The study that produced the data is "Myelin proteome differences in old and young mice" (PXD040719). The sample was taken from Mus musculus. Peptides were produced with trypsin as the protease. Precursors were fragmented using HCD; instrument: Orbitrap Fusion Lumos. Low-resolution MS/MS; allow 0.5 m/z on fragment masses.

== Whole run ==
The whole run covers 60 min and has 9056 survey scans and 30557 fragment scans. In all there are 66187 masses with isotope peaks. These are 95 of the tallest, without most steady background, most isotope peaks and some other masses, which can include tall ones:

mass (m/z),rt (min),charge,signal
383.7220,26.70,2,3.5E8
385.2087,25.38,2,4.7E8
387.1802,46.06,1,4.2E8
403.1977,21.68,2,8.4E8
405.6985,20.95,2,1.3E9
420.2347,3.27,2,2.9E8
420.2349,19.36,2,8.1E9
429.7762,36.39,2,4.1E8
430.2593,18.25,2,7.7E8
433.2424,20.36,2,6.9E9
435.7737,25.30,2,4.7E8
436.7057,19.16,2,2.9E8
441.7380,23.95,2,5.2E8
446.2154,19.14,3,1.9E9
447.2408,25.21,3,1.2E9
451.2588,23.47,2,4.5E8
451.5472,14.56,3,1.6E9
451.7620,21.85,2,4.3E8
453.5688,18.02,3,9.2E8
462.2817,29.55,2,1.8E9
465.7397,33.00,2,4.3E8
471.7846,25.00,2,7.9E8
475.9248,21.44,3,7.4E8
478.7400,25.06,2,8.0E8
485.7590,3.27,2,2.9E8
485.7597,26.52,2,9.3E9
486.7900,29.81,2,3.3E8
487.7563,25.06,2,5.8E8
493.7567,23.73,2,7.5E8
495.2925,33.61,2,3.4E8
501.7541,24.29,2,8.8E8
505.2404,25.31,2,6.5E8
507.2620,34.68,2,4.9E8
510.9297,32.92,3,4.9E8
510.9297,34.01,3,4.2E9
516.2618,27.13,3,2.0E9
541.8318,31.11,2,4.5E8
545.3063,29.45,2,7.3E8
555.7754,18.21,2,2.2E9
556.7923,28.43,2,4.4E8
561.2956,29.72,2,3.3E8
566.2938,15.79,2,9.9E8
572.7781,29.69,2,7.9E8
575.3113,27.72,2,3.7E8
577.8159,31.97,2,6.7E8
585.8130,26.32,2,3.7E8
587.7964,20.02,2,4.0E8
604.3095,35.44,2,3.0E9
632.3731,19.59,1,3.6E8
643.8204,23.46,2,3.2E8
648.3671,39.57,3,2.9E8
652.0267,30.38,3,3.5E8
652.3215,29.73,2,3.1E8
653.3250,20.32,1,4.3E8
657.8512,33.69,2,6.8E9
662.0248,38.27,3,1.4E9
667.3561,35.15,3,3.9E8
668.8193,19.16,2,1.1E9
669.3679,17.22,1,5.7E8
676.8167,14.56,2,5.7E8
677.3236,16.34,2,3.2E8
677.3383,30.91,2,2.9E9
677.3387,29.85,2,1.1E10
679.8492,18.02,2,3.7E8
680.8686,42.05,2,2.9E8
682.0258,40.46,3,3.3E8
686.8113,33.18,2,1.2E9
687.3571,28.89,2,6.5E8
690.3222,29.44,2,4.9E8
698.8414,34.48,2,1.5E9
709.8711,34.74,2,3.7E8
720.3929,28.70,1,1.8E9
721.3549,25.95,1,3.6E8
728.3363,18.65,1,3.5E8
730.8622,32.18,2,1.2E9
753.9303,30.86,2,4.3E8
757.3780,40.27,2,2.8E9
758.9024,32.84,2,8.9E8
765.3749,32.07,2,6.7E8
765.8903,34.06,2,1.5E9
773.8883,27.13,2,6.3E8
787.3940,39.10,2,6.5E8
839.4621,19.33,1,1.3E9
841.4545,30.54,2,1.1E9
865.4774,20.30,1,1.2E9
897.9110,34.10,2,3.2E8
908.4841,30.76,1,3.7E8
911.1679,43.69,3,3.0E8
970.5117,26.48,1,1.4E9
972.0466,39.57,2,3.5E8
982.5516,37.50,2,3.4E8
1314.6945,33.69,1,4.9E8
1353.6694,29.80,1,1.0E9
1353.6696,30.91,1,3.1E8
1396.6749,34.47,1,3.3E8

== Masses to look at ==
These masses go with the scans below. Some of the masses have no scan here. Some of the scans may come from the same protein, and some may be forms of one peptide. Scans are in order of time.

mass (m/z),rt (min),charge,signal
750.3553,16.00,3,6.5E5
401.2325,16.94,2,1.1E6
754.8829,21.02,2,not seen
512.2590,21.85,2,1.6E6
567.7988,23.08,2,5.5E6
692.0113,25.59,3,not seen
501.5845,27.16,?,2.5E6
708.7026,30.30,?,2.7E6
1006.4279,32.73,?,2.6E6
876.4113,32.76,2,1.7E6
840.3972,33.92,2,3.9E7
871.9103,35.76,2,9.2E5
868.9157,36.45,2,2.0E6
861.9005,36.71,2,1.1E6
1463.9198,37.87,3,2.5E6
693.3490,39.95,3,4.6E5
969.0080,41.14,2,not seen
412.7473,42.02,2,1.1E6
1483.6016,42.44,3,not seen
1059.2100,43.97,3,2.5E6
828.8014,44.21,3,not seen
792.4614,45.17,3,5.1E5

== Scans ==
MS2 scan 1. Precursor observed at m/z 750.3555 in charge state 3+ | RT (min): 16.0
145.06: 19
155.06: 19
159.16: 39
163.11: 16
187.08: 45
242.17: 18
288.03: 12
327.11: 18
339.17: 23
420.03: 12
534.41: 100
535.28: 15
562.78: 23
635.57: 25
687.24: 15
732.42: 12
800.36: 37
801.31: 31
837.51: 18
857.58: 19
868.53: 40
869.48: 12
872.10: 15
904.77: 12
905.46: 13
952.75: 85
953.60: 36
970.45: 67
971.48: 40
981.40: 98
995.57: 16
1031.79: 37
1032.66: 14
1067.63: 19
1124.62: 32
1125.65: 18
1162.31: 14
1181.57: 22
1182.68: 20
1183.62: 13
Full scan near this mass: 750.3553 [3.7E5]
Peptide call: no reliable match

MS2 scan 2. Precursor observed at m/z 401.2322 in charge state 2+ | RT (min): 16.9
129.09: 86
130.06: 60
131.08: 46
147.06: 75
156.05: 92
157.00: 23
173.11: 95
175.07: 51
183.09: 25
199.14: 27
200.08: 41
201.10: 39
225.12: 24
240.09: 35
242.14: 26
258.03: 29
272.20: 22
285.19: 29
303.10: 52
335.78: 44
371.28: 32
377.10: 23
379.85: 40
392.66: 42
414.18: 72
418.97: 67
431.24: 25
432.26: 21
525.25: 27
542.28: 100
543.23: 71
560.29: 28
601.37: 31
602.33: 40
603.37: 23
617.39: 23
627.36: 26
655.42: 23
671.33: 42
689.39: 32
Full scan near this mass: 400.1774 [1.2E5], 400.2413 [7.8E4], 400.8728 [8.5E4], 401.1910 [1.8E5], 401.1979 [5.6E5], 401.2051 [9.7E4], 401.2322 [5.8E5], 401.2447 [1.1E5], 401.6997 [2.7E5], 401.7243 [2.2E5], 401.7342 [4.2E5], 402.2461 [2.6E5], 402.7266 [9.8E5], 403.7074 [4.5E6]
Peptide call: EAAVQRK, almost certain, 98%
Peak annotations: 129.09 -> y1-H2O | 147.06 -> y1 | 173.11 -> a2 | 183.09 -> b2-H2O | 272.20 -> b3 | 285.19 -> y2-H2O | 303.10 -> y2 | 371.28 -> b4 | 431.24 -> y3 | 601.37 -> y5 | 627.36 -> a6 | 655.42 -> b6 or y6-NH3

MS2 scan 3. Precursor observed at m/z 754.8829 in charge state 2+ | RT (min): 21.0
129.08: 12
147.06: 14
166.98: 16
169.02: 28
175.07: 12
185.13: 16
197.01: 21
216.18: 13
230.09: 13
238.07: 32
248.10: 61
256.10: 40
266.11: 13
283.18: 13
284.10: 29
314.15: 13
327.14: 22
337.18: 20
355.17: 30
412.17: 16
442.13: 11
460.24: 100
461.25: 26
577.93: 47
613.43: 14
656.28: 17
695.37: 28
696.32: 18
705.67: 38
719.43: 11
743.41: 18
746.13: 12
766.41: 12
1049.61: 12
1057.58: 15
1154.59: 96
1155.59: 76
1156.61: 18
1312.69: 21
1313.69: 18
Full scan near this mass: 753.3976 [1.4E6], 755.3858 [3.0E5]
Peptide call: VPSAPGQESPVPDTK, almost certain, 99%
Peak annotations: 129.08 -> y1-H2O | 147.06 -> y1 | 169.02 -> a2 | 197.01 -> b2 | 230.09 -> y2-H2O | 248.10 -> y2 | 256.10 -> a3 | 266.11 -> b3-H2O | 284.10 -> b3 | 327.14 -> a4 | 337.18 -> b4-H2O | 355.17 -> b4 | 442.13 -> y4-H2O | 460.24 -> y4 | 461.25 -> y4 13C | 577.93 -> y11++ | 613.43 -> y12++ | 656.28 -> y6 | 705.67 -> y14++ | 743.41 -> y7 | 746.13 -> precursor-H2O++ | 766.41 -> b8 | 1049.61 -> b11 | 1057.58 -> y10 | 1154.59 -> y11 | 1155.59 -> y11 13C | 1312.69 -> y13 | 1313.69 -> y13 13C

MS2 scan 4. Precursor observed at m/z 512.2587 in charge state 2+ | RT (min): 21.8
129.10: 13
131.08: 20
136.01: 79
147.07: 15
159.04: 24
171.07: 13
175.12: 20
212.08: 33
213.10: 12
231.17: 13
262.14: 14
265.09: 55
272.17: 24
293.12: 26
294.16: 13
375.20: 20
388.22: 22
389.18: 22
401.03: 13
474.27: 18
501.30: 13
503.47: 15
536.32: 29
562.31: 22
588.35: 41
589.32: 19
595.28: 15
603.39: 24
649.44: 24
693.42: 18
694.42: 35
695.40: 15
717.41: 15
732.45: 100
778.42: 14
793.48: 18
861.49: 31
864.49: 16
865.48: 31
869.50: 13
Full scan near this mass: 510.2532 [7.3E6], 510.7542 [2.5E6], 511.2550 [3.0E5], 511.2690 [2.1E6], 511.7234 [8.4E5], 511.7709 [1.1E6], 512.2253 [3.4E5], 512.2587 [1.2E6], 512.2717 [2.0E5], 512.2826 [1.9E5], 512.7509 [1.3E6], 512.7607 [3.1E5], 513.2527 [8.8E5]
Peptide call: ASSELFNQK, highly likely, 95%
Peak annotations: 129.10 -> y1-H2O | 131.08 -> a2 | 147.07 -> y1 | 159.04 -> b2 | 375.20 -> b4 | 503.47 -> precursor-H2O++ | 536.32 -> y4 | 649.44 -> y5 | 778.42 -> y6 | 865.48 -> y7

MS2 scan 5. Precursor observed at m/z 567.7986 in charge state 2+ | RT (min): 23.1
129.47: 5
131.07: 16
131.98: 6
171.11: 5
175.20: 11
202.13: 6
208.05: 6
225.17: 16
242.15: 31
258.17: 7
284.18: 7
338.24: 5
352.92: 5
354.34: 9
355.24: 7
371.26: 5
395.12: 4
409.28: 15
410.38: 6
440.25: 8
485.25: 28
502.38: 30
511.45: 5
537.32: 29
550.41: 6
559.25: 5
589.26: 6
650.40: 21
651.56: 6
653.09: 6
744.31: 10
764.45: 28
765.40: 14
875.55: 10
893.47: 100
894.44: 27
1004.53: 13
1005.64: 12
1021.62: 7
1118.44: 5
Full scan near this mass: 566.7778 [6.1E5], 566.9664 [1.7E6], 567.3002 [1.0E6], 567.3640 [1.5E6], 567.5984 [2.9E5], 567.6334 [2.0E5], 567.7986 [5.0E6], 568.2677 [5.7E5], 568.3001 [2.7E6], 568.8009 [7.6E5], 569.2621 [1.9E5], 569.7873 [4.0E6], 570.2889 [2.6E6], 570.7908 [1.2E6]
Peptide call: LQENLQAYR, almost certain, 99%
Peak annotations: 175.20 -> y1 | 225.17 -> b2-NH3 | 242.15 -> b2 | 338.24 -> y2 | 354.34 -> b3-NH3 | 371.26 -> b3 | 409.28 -> y3 | 410.38 -> y3 13C | 485.25 -> b4 | 502.38 -> y8-H2O++ | 511.45 -> y8++ | 537.32 -> y4 | 650.40 -> y5 | 651.56 -> y5 13C | 764.45 -> y6 | 765.40 -> y6 13C | 875.55 -> y7-H2O | 893.47 -> y7 | 894.44 -> y7 13C | 1004.53 -> y8-NH3 | 1021.62 -> y8

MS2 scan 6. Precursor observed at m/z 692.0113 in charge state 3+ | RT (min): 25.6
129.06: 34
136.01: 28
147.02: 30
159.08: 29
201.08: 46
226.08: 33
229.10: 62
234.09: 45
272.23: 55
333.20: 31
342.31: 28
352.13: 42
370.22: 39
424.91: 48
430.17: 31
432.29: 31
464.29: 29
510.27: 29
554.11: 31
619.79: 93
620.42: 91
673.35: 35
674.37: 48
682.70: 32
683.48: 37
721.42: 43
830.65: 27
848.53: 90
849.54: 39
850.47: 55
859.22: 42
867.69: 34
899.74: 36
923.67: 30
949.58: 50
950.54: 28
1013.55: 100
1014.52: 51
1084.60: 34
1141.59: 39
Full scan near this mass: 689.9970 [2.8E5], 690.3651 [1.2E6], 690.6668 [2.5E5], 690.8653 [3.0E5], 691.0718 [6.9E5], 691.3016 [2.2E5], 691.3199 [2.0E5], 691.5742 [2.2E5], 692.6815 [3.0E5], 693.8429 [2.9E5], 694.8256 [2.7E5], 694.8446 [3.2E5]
Peptide call: LDEGPNEQEITPLQHTPR, highly likely, 90%
Peak annotations: 201.08 -> a2 | 229.10 -> b2 | 272.23 -> y2 | 424.91 -> y7++ | 510.27 -> y4 | 830.65 -> y14++ | 848.53 -> y7 | 849.54 -> y7 13C | 859.22 -> y15++ | 923.67 -> y16++ | 949.58 -> y8

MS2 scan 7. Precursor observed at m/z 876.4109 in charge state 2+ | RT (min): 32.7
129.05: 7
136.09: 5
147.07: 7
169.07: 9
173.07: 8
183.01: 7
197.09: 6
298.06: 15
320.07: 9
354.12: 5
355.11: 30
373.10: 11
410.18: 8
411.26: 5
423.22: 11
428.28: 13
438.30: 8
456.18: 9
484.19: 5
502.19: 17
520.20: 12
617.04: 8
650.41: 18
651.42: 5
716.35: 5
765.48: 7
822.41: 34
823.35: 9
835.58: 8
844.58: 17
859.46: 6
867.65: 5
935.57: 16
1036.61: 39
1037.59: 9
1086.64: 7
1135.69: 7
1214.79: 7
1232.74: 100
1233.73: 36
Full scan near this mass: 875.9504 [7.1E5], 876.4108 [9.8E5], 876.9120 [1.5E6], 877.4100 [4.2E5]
Peptide call: EADGM[Oxidation]PVTIGDGGLFEK, almost certain, 99%
Peak annotations: 129.05 -> y1-H2O | 147.07 -> y1 | 173.07 -> a2 | 183.01 -> b2-H2O | 298.06 -> b3-H2O | 355.11 -> b4-H2O | 373.10 -> b4 | 423.22 -> y3 | 502.19 -> b5-H2O | 520.20 -> b5 | 617.04 -> y12++ or b6 | 650.41 -> y6 | 651.42 -> y6 13C | 716.35 -> b7 | 765.48 -> y7 | 822.41 -> y8 | 823.35 -> y8 13C | 867.65 -> precursor-H2O++ | 935.57 -> y9 | 1036.61 -> y10 | 1037.59 -> y10 13C | 1135.69 -> y11 | 1214.79 -> y12-H2O | 1232.74 -> y12 | 1233.73 -> y12 13C

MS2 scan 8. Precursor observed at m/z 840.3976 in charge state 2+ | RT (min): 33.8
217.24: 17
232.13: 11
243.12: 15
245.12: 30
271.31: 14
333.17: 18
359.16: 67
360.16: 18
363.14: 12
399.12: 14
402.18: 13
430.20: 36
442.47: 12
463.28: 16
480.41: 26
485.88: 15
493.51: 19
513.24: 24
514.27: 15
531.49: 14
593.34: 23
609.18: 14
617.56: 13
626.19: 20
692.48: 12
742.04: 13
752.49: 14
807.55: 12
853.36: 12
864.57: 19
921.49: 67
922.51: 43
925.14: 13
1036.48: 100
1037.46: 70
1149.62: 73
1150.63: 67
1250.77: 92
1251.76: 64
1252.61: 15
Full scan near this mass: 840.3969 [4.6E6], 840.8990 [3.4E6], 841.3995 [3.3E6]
Peptide call: DENATLDGGDVLFTGR, almost certain, 99%
Peak annotations: 217.24 -> a2 | 232.13 -> y2 | 245.12 -> b2 | 333.17 -> y3 | 359.16 -> b3 | 360.16 -> b3 13C | 402.18 -> a4 | 430.20 -> b4 | 463.28 -> y4-NH3 | 480.41 -> y4 | 513.24 -> b5-H2O | 593.34 -> y5 | 626.19 -> y12++ or b6-H2O | 692.48 -> y6 | 807.55 -> y7 | 864.57 -> y8 | 921.49 -> y9 | 922.51 -> y9 13C | 1036.48 -> y10 | 1037.46 -> y10 13C | 1149.62 -> y11 | 1150.63 -> y11 13C | 1250.77 -> y12 | 1251.76 -> y12 13C

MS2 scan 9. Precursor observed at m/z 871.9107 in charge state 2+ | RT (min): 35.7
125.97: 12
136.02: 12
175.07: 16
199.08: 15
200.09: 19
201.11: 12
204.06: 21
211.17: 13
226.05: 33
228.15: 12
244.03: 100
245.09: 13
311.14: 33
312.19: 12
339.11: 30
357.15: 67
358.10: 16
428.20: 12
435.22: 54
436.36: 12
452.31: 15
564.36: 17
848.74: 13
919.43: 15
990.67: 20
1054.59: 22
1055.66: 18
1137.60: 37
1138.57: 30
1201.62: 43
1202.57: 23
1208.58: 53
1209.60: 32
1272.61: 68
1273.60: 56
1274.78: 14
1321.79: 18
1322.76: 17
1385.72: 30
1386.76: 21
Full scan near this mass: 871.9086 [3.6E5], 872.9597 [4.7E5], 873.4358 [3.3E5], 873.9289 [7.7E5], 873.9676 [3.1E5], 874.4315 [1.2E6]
Peptide call: ENIIAFDDM[Oxidation]IEPYR at M+1, almost certain, 99%
Peak annotations: 136.02 -> imm Y | 175.07 -> y1 | 226.05 -> b2-H2O | 244.03 -> b2 | 339.11 -> b3-H2O | 357.15 -> b3 | 358.10 -> b3 13C | 435.22 -> y3 | 436.36 -> y3 13C | 452.31 -> b4-H2O | 564.36 -> y4 | 1054.59 -> y8 | 1055.66 -> y8 13C | 1201.62 -> y9 | 1202.57 -> y9 13C | 1272.61 -> y10 | 1273.60 -> y10 13C | 1385.72 -> y11

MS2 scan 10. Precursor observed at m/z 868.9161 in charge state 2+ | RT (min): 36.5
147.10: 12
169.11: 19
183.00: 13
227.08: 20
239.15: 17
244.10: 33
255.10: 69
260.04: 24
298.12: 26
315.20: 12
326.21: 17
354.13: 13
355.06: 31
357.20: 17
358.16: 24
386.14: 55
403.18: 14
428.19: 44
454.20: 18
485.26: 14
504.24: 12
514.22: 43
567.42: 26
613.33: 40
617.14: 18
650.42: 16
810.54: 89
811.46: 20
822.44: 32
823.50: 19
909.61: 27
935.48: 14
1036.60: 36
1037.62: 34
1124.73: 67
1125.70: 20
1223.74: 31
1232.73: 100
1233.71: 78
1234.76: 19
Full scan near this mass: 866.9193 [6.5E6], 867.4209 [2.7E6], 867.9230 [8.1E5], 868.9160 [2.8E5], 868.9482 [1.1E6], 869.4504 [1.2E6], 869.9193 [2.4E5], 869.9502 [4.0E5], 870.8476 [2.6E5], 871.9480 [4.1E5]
Peptide call: EADGMPVTIGDGGLFEK at M+1, highly likely, 90%
Peak annotations: 147.10 -> y1 | 183.00 -> b2-H2O | 298.12 -> b3-H2O | 355.06 -> b4-H2O | 504.24 -> b5 | 617.14 -> y12++ | 650.42 -> y6 | 822.44 -> y8 | 823.50 -> y8 13C | 935.48 -> y9 | 1036.60 -> y10 | 1232.73 -> y12 | 1233.71 -> y12 13C

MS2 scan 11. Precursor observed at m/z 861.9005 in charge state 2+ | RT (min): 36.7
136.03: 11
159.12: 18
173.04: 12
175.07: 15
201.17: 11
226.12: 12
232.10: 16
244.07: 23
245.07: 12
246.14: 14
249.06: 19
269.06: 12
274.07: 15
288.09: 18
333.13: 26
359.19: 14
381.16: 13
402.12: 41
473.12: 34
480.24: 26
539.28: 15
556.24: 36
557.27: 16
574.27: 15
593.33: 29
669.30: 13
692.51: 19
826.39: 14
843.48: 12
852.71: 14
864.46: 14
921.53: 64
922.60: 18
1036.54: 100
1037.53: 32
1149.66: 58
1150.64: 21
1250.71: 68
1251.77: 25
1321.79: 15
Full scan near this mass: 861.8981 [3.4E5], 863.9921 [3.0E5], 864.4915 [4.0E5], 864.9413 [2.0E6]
Compared with scan 8, this peptide measures about 43.01 Da heavier. The peaks in common include scan 8's y4, y5, y6, y8, y9, y10, y11 and y12. Moved by the same mass: scan 8's b2 to 288.09, b3 to 402.12, b4 to 473.12.
Peptide call: [Carbamyl]-DENATLDGGDVLFTGR, highly likely, 85%
Peak annotations: 159.12 -> b1 | 175.07 -> y1 | 232.10 -> y2 | 288.09 -> b2 | 333.13 -> y3 | 402.12 -> b3 | 473.12 -> b4 | 480.24 -> y4 | 556.24 -> b5-H2O | 574.27 -> b5 | 593.33 -> y5 | 669.30 -> b6-H2O | 692.51 -> y6 | 864.46 -> y8 | 921.53 -> y9 | 922.60 -> y9 13C | 1036.54 -> y10 | 1037.53 -> y10 13C | 1149.66 -> y11 | 1150.64 -> y11 13C | 1250.71 -> y12 | 1251.77 -> y12 13C | 1321.79 -> y13

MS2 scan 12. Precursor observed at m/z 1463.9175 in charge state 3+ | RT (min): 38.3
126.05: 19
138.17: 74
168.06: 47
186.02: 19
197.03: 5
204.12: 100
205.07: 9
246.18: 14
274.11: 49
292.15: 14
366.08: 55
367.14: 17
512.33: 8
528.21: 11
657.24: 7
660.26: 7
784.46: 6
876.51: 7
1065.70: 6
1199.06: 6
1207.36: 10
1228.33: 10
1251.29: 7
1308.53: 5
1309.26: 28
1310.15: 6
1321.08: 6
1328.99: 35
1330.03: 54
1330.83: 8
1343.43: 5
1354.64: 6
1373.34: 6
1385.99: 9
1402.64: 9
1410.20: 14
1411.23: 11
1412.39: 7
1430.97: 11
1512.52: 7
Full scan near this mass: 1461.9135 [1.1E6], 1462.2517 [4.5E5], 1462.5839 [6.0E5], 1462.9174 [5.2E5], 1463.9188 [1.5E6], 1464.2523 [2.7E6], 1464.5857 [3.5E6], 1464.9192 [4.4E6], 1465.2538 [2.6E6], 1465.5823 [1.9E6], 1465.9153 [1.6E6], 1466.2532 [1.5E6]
Peptide call: unidentified

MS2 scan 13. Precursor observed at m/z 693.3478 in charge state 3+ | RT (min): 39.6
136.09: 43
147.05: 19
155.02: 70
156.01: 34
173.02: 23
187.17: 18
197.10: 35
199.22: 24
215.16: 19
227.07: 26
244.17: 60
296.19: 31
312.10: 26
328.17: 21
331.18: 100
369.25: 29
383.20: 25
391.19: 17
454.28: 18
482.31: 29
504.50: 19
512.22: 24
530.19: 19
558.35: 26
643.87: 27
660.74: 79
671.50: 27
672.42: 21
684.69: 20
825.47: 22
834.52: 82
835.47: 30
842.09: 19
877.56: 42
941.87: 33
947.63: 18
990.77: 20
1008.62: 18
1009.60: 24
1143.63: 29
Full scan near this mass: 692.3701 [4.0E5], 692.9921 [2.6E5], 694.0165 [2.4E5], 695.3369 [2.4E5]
Peptide call: LTVPDDMAANCIYLNIPSK, highly likely, 90%
Peak annotations: 136.09 -> imm Y | 147.05 -> y1 | 187.17 -> a2 | 197.10 -> b2-H2O | 215.16 -> b2 | 296.19 -> b3-H2O | 331.18 -> y3 | 383.20 -> a4 | 558.35 -> y5 | 671.50 -> y6 | 825.47 -> b8-H2O or y15-H2O++ | 834.52 -> y7 | 835.47 -> y7 13C | 947.63 -> y8

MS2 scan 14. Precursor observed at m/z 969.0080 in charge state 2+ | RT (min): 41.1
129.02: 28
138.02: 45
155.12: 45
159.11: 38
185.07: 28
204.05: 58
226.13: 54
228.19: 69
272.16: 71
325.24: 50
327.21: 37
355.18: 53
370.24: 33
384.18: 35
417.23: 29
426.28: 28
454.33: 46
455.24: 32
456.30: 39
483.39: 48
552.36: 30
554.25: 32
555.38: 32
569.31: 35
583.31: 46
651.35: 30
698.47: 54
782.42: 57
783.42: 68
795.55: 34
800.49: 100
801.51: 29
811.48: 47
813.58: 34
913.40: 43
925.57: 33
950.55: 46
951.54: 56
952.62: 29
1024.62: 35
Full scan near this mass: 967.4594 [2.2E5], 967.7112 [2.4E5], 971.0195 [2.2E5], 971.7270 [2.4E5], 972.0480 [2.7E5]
Peptide call: AIVPESKNGGSPALNNNPR at M+2, less likely, 25%; alternatively GEPRMQTLPVASALSSHR, less likely, 15%
Peak annotations under the best match: 185.07 -> b2 | 272.16 -> y2

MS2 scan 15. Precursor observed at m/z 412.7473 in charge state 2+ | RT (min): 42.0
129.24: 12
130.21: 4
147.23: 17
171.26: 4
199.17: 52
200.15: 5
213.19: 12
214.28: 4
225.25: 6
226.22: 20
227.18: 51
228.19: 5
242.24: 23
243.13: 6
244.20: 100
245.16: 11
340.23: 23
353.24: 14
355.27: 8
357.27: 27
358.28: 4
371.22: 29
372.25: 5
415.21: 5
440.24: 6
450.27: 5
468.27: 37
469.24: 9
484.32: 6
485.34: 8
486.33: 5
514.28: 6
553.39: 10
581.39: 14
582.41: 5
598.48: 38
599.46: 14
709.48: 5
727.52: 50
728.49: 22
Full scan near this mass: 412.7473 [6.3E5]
Peptide call: EPIQLPK, about even, 60%; alternatively PEIQLPK, about even, 40%
Peak annotations under the best match: 129.24 -> y1-H2O | 147.23 -> y1 | 199.17 -> a2 | 226.22 -> y2-H2O | 227.18 -> b2 | 244.20 -> y2 | 340.23 -> b3 | 357.27 -> y3 | 358.28 -> y3 13C | 450.27 -> b4-H2O | 468.27 -> b4 | 469.24 -> b4 13C | 485.34 -> y4 | 553.39 -> a5 | 581.39 -> b5 | 582.41 -> b5 13C | 598.48 -> y5 | 599.46 -> y5 13C

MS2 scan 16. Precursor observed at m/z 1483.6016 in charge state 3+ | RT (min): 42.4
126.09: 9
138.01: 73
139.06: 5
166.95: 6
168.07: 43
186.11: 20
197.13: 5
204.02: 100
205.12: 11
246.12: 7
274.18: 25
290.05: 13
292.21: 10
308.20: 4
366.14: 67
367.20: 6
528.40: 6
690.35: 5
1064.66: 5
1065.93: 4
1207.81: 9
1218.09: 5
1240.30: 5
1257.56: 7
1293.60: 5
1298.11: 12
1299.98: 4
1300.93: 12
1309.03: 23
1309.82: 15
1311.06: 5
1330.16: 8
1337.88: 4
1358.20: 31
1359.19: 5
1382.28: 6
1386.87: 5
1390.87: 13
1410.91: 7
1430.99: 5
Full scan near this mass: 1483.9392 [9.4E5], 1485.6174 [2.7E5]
Peptide call: no peptide assigned

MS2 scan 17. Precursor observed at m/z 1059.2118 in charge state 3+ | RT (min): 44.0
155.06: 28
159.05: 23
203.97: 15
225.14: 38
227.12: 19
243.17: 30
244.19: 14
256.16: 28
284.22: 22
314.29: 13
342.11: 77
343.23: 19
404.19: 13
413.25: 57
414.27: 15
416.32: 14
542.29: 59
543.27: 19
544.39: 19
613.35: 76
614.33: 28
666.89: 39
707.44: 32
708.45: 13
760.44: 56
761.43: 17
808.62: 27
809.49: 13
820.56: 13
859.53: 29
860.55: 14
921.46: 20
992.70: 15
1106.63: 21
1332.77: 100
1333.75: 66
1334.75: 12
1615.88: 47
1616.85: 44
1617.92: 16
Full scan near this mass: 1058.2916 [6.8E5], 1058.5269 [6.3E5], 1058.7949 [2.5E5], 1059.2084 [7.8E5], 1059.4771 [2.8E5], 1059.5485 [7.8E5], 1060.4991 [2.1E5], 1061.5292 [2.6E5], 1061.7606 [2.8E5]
Peptide call: [Carbamyl]-SLVAEAFVSQIAATEPWPENATLYQQLR, more likely than not, 80%
Peak annotations: 159.05 -> imm W | 227.12 -> b2-NH3 | 416.32 -> y3 | 544.39 -> y4 | 666.89 -> y11++ | 707.44 -> y5 | 708.45 -> y5 13C | 808.62 -> y13++ | 820.56 -> y6 | 921.46 -> y7 | 992.70 -> y8 | 1106.63 -> y9 | 1332.77 -> y11 | 1333.75 -> y11 13C | 1615.88 -> y13 | 1616.85 -> y13 13C

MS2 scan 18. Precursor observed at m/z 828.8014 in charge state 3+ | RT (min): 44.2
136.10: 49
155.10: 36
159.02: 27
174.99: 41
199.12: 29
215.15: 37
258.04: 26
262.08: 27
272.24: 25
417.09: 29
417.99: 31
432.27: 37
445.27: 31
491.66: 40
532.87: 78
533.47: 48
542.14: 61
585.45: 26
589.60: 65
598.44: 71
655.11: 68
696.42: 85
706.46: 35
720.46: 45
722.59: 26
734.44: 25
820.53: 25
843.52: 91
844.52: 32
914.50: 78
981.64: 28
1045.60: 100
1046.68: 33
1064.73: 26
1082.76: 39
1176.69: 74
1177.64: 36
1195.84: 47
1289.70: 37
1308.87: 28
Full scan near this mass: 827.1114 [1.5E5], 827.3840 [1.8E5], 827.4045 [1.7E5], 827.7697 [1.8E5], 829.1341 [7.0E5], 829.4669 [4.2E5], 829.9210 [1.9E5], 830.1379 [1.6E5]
Peptide call: LLRPLLQFTLLMMAFYTGLSR, almost certain, 99%
Peak annotations: 136.10 -> imm Y | 174.99 -> y1 | 199.12 -> a2 | 262.08 -> y2 | 417.99 -> b7++ | 432.27 -> y4 | 491.66 -> b8++ | 533.47 -> y5 | 542.14 -> b9++ | 598.44 -> b10++ | 655.11 -> b11++ | 696.42 -> y6 | 706.46 -> b6 | 720.46 -> b12++ | 843.52 -> y7 | 844.52 -> y7 13C | 914.50 -> y8 | 981.64 -> b8 | 1045.60 -> y9 | 1046.68 -> y9 13C | 1064.73 -> b9-H2O | 1082.76 -> b9 | 1176.69 -> y10 | 1177.64 -> y10 13C | 1195.84 -> b10 | 1289.70 -> y11 | 1308.87 -> b11

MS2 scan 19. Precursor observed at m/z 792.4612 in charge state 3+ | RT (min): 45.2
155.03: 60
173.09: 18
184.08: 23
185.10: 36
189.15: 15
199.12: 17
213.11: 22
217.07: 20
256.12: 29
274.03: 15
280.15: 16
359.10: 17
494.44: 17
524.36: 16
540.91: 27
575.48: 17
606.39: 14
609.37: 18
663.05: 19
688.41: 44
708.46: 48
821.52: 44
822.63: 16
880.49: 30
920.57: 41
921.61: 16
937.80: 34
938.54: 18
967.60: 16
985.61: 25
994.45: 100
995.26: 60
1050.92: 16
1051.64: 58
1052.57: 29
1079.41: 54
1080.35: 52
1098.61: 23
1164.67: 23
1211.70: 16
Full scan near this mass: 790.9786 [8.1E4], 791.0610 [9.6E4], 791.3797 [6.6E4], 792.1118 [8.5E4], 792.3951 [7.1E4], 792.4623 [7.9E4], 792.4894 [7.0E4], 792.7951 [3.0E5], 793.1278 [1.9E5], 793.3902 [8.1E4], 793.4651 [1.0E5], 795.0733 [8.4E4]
Peptide call: VIGDFGVPISILIMVLVDSFIK, almost certain, 99%
Peak annotations: 185.10 -> a2 | 213.11 -> b2 | 494.44 -> y4 | 540.91 -> b11-H2O++ | 606.39 -> b12++ | 609.37 -> y5 | 663.05 -> b13++ | 688.41 -> b7 | 708.46 -> y6 | 821.52 -> y7 | 822.63 -> y7 13C | 880.49 -> b9-H2O | 920.57 -> y8 | 921.61 -> y8 13C | 967.60 -> b10-H2O | 985.61 -> b10 | 1051.64 -> y9 | 1052.57 -> y9 13C | 1098.61 -> b11 | 1164.67 -> y10 | 1211.70 -> b12

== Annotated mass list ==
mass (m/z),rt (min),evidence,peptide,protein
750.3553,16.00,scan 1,unknown,-
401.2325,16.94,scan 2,EAAVQRK,Niban2
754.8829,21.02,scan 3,VPSAPGQESPVPDTK,Map1a
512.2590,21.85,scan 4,ASSELFNQK,Hmgcs1
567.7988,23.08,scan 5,LQENLQAYR,Cntf
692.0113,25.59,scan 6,LDEGPNEQEITPLQHTPR,Map1a
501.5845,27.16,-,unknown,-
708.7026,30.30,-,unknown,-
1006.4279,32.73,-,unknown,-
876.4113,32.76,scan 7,EADGM[Oxidation]PVTIGDGGLFEK,Cntf
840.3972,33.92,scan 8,DENATLDGGDVLFTGR,Ddah1
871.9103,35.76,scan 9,ENIIAFDDM[Oxidation]IEPYR at M+1,Slc12a2
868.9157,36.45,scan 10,EADGMPVTIGDGGLFEK at M+1,Cntf
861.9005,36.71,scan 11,[Carbamyl]-DENATLDGGDVLFTGR,Ddah1
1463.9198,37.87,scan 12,unknown,-
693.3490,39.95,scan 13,LTVPDDMAANCIYLNIPSK,Ddah1
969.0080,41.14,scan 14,AIVPESKNGGSPALNNNPR at M+2 (only a guess),"Plpp3, if the peptide is right"
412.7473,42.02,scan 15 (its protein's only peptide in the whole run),EPIQLPK (uncertain),"Kalrn, if the peptide is right (rests on one peptide)"
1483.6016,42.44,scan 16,unknown,-
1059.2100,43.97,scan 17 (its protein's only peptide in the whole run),[Carbamyl]-SLVAEAFVSQIAATEPWPENATLYQQLR (uncertain),"Mtx2, if the peptide is right (rests on one peptide)"
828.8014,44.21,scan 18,LLRPLLQFTLLMMAFYTGLSR,Plpp3
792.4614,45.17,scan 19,VIGDFGVPISILIMVLVDSFIK,Slc4a1

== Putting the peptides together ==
- Scans 3 and 6: 2 peptides of Microtubule-associated protein 1A (Map1a, Q9QYR6). These scans cover residues 1702-1719 and 1781-1795 of its 2776 residues.
- Scans 5, 7 and 10: 2 peptides of Ciliary neurotrophic factor (Cntf, P51642). These scans cover residues 73-81 and 138-154 of its 198 residues.
- Scans 8, 11 and 13: 2 peptides of N(G),N(G)-dimethylarginine dimethylaminohydrolase 1 (Ddah1, Q9CWS0). These scans cover residues 121-136 and 212-230 of its 285 residues.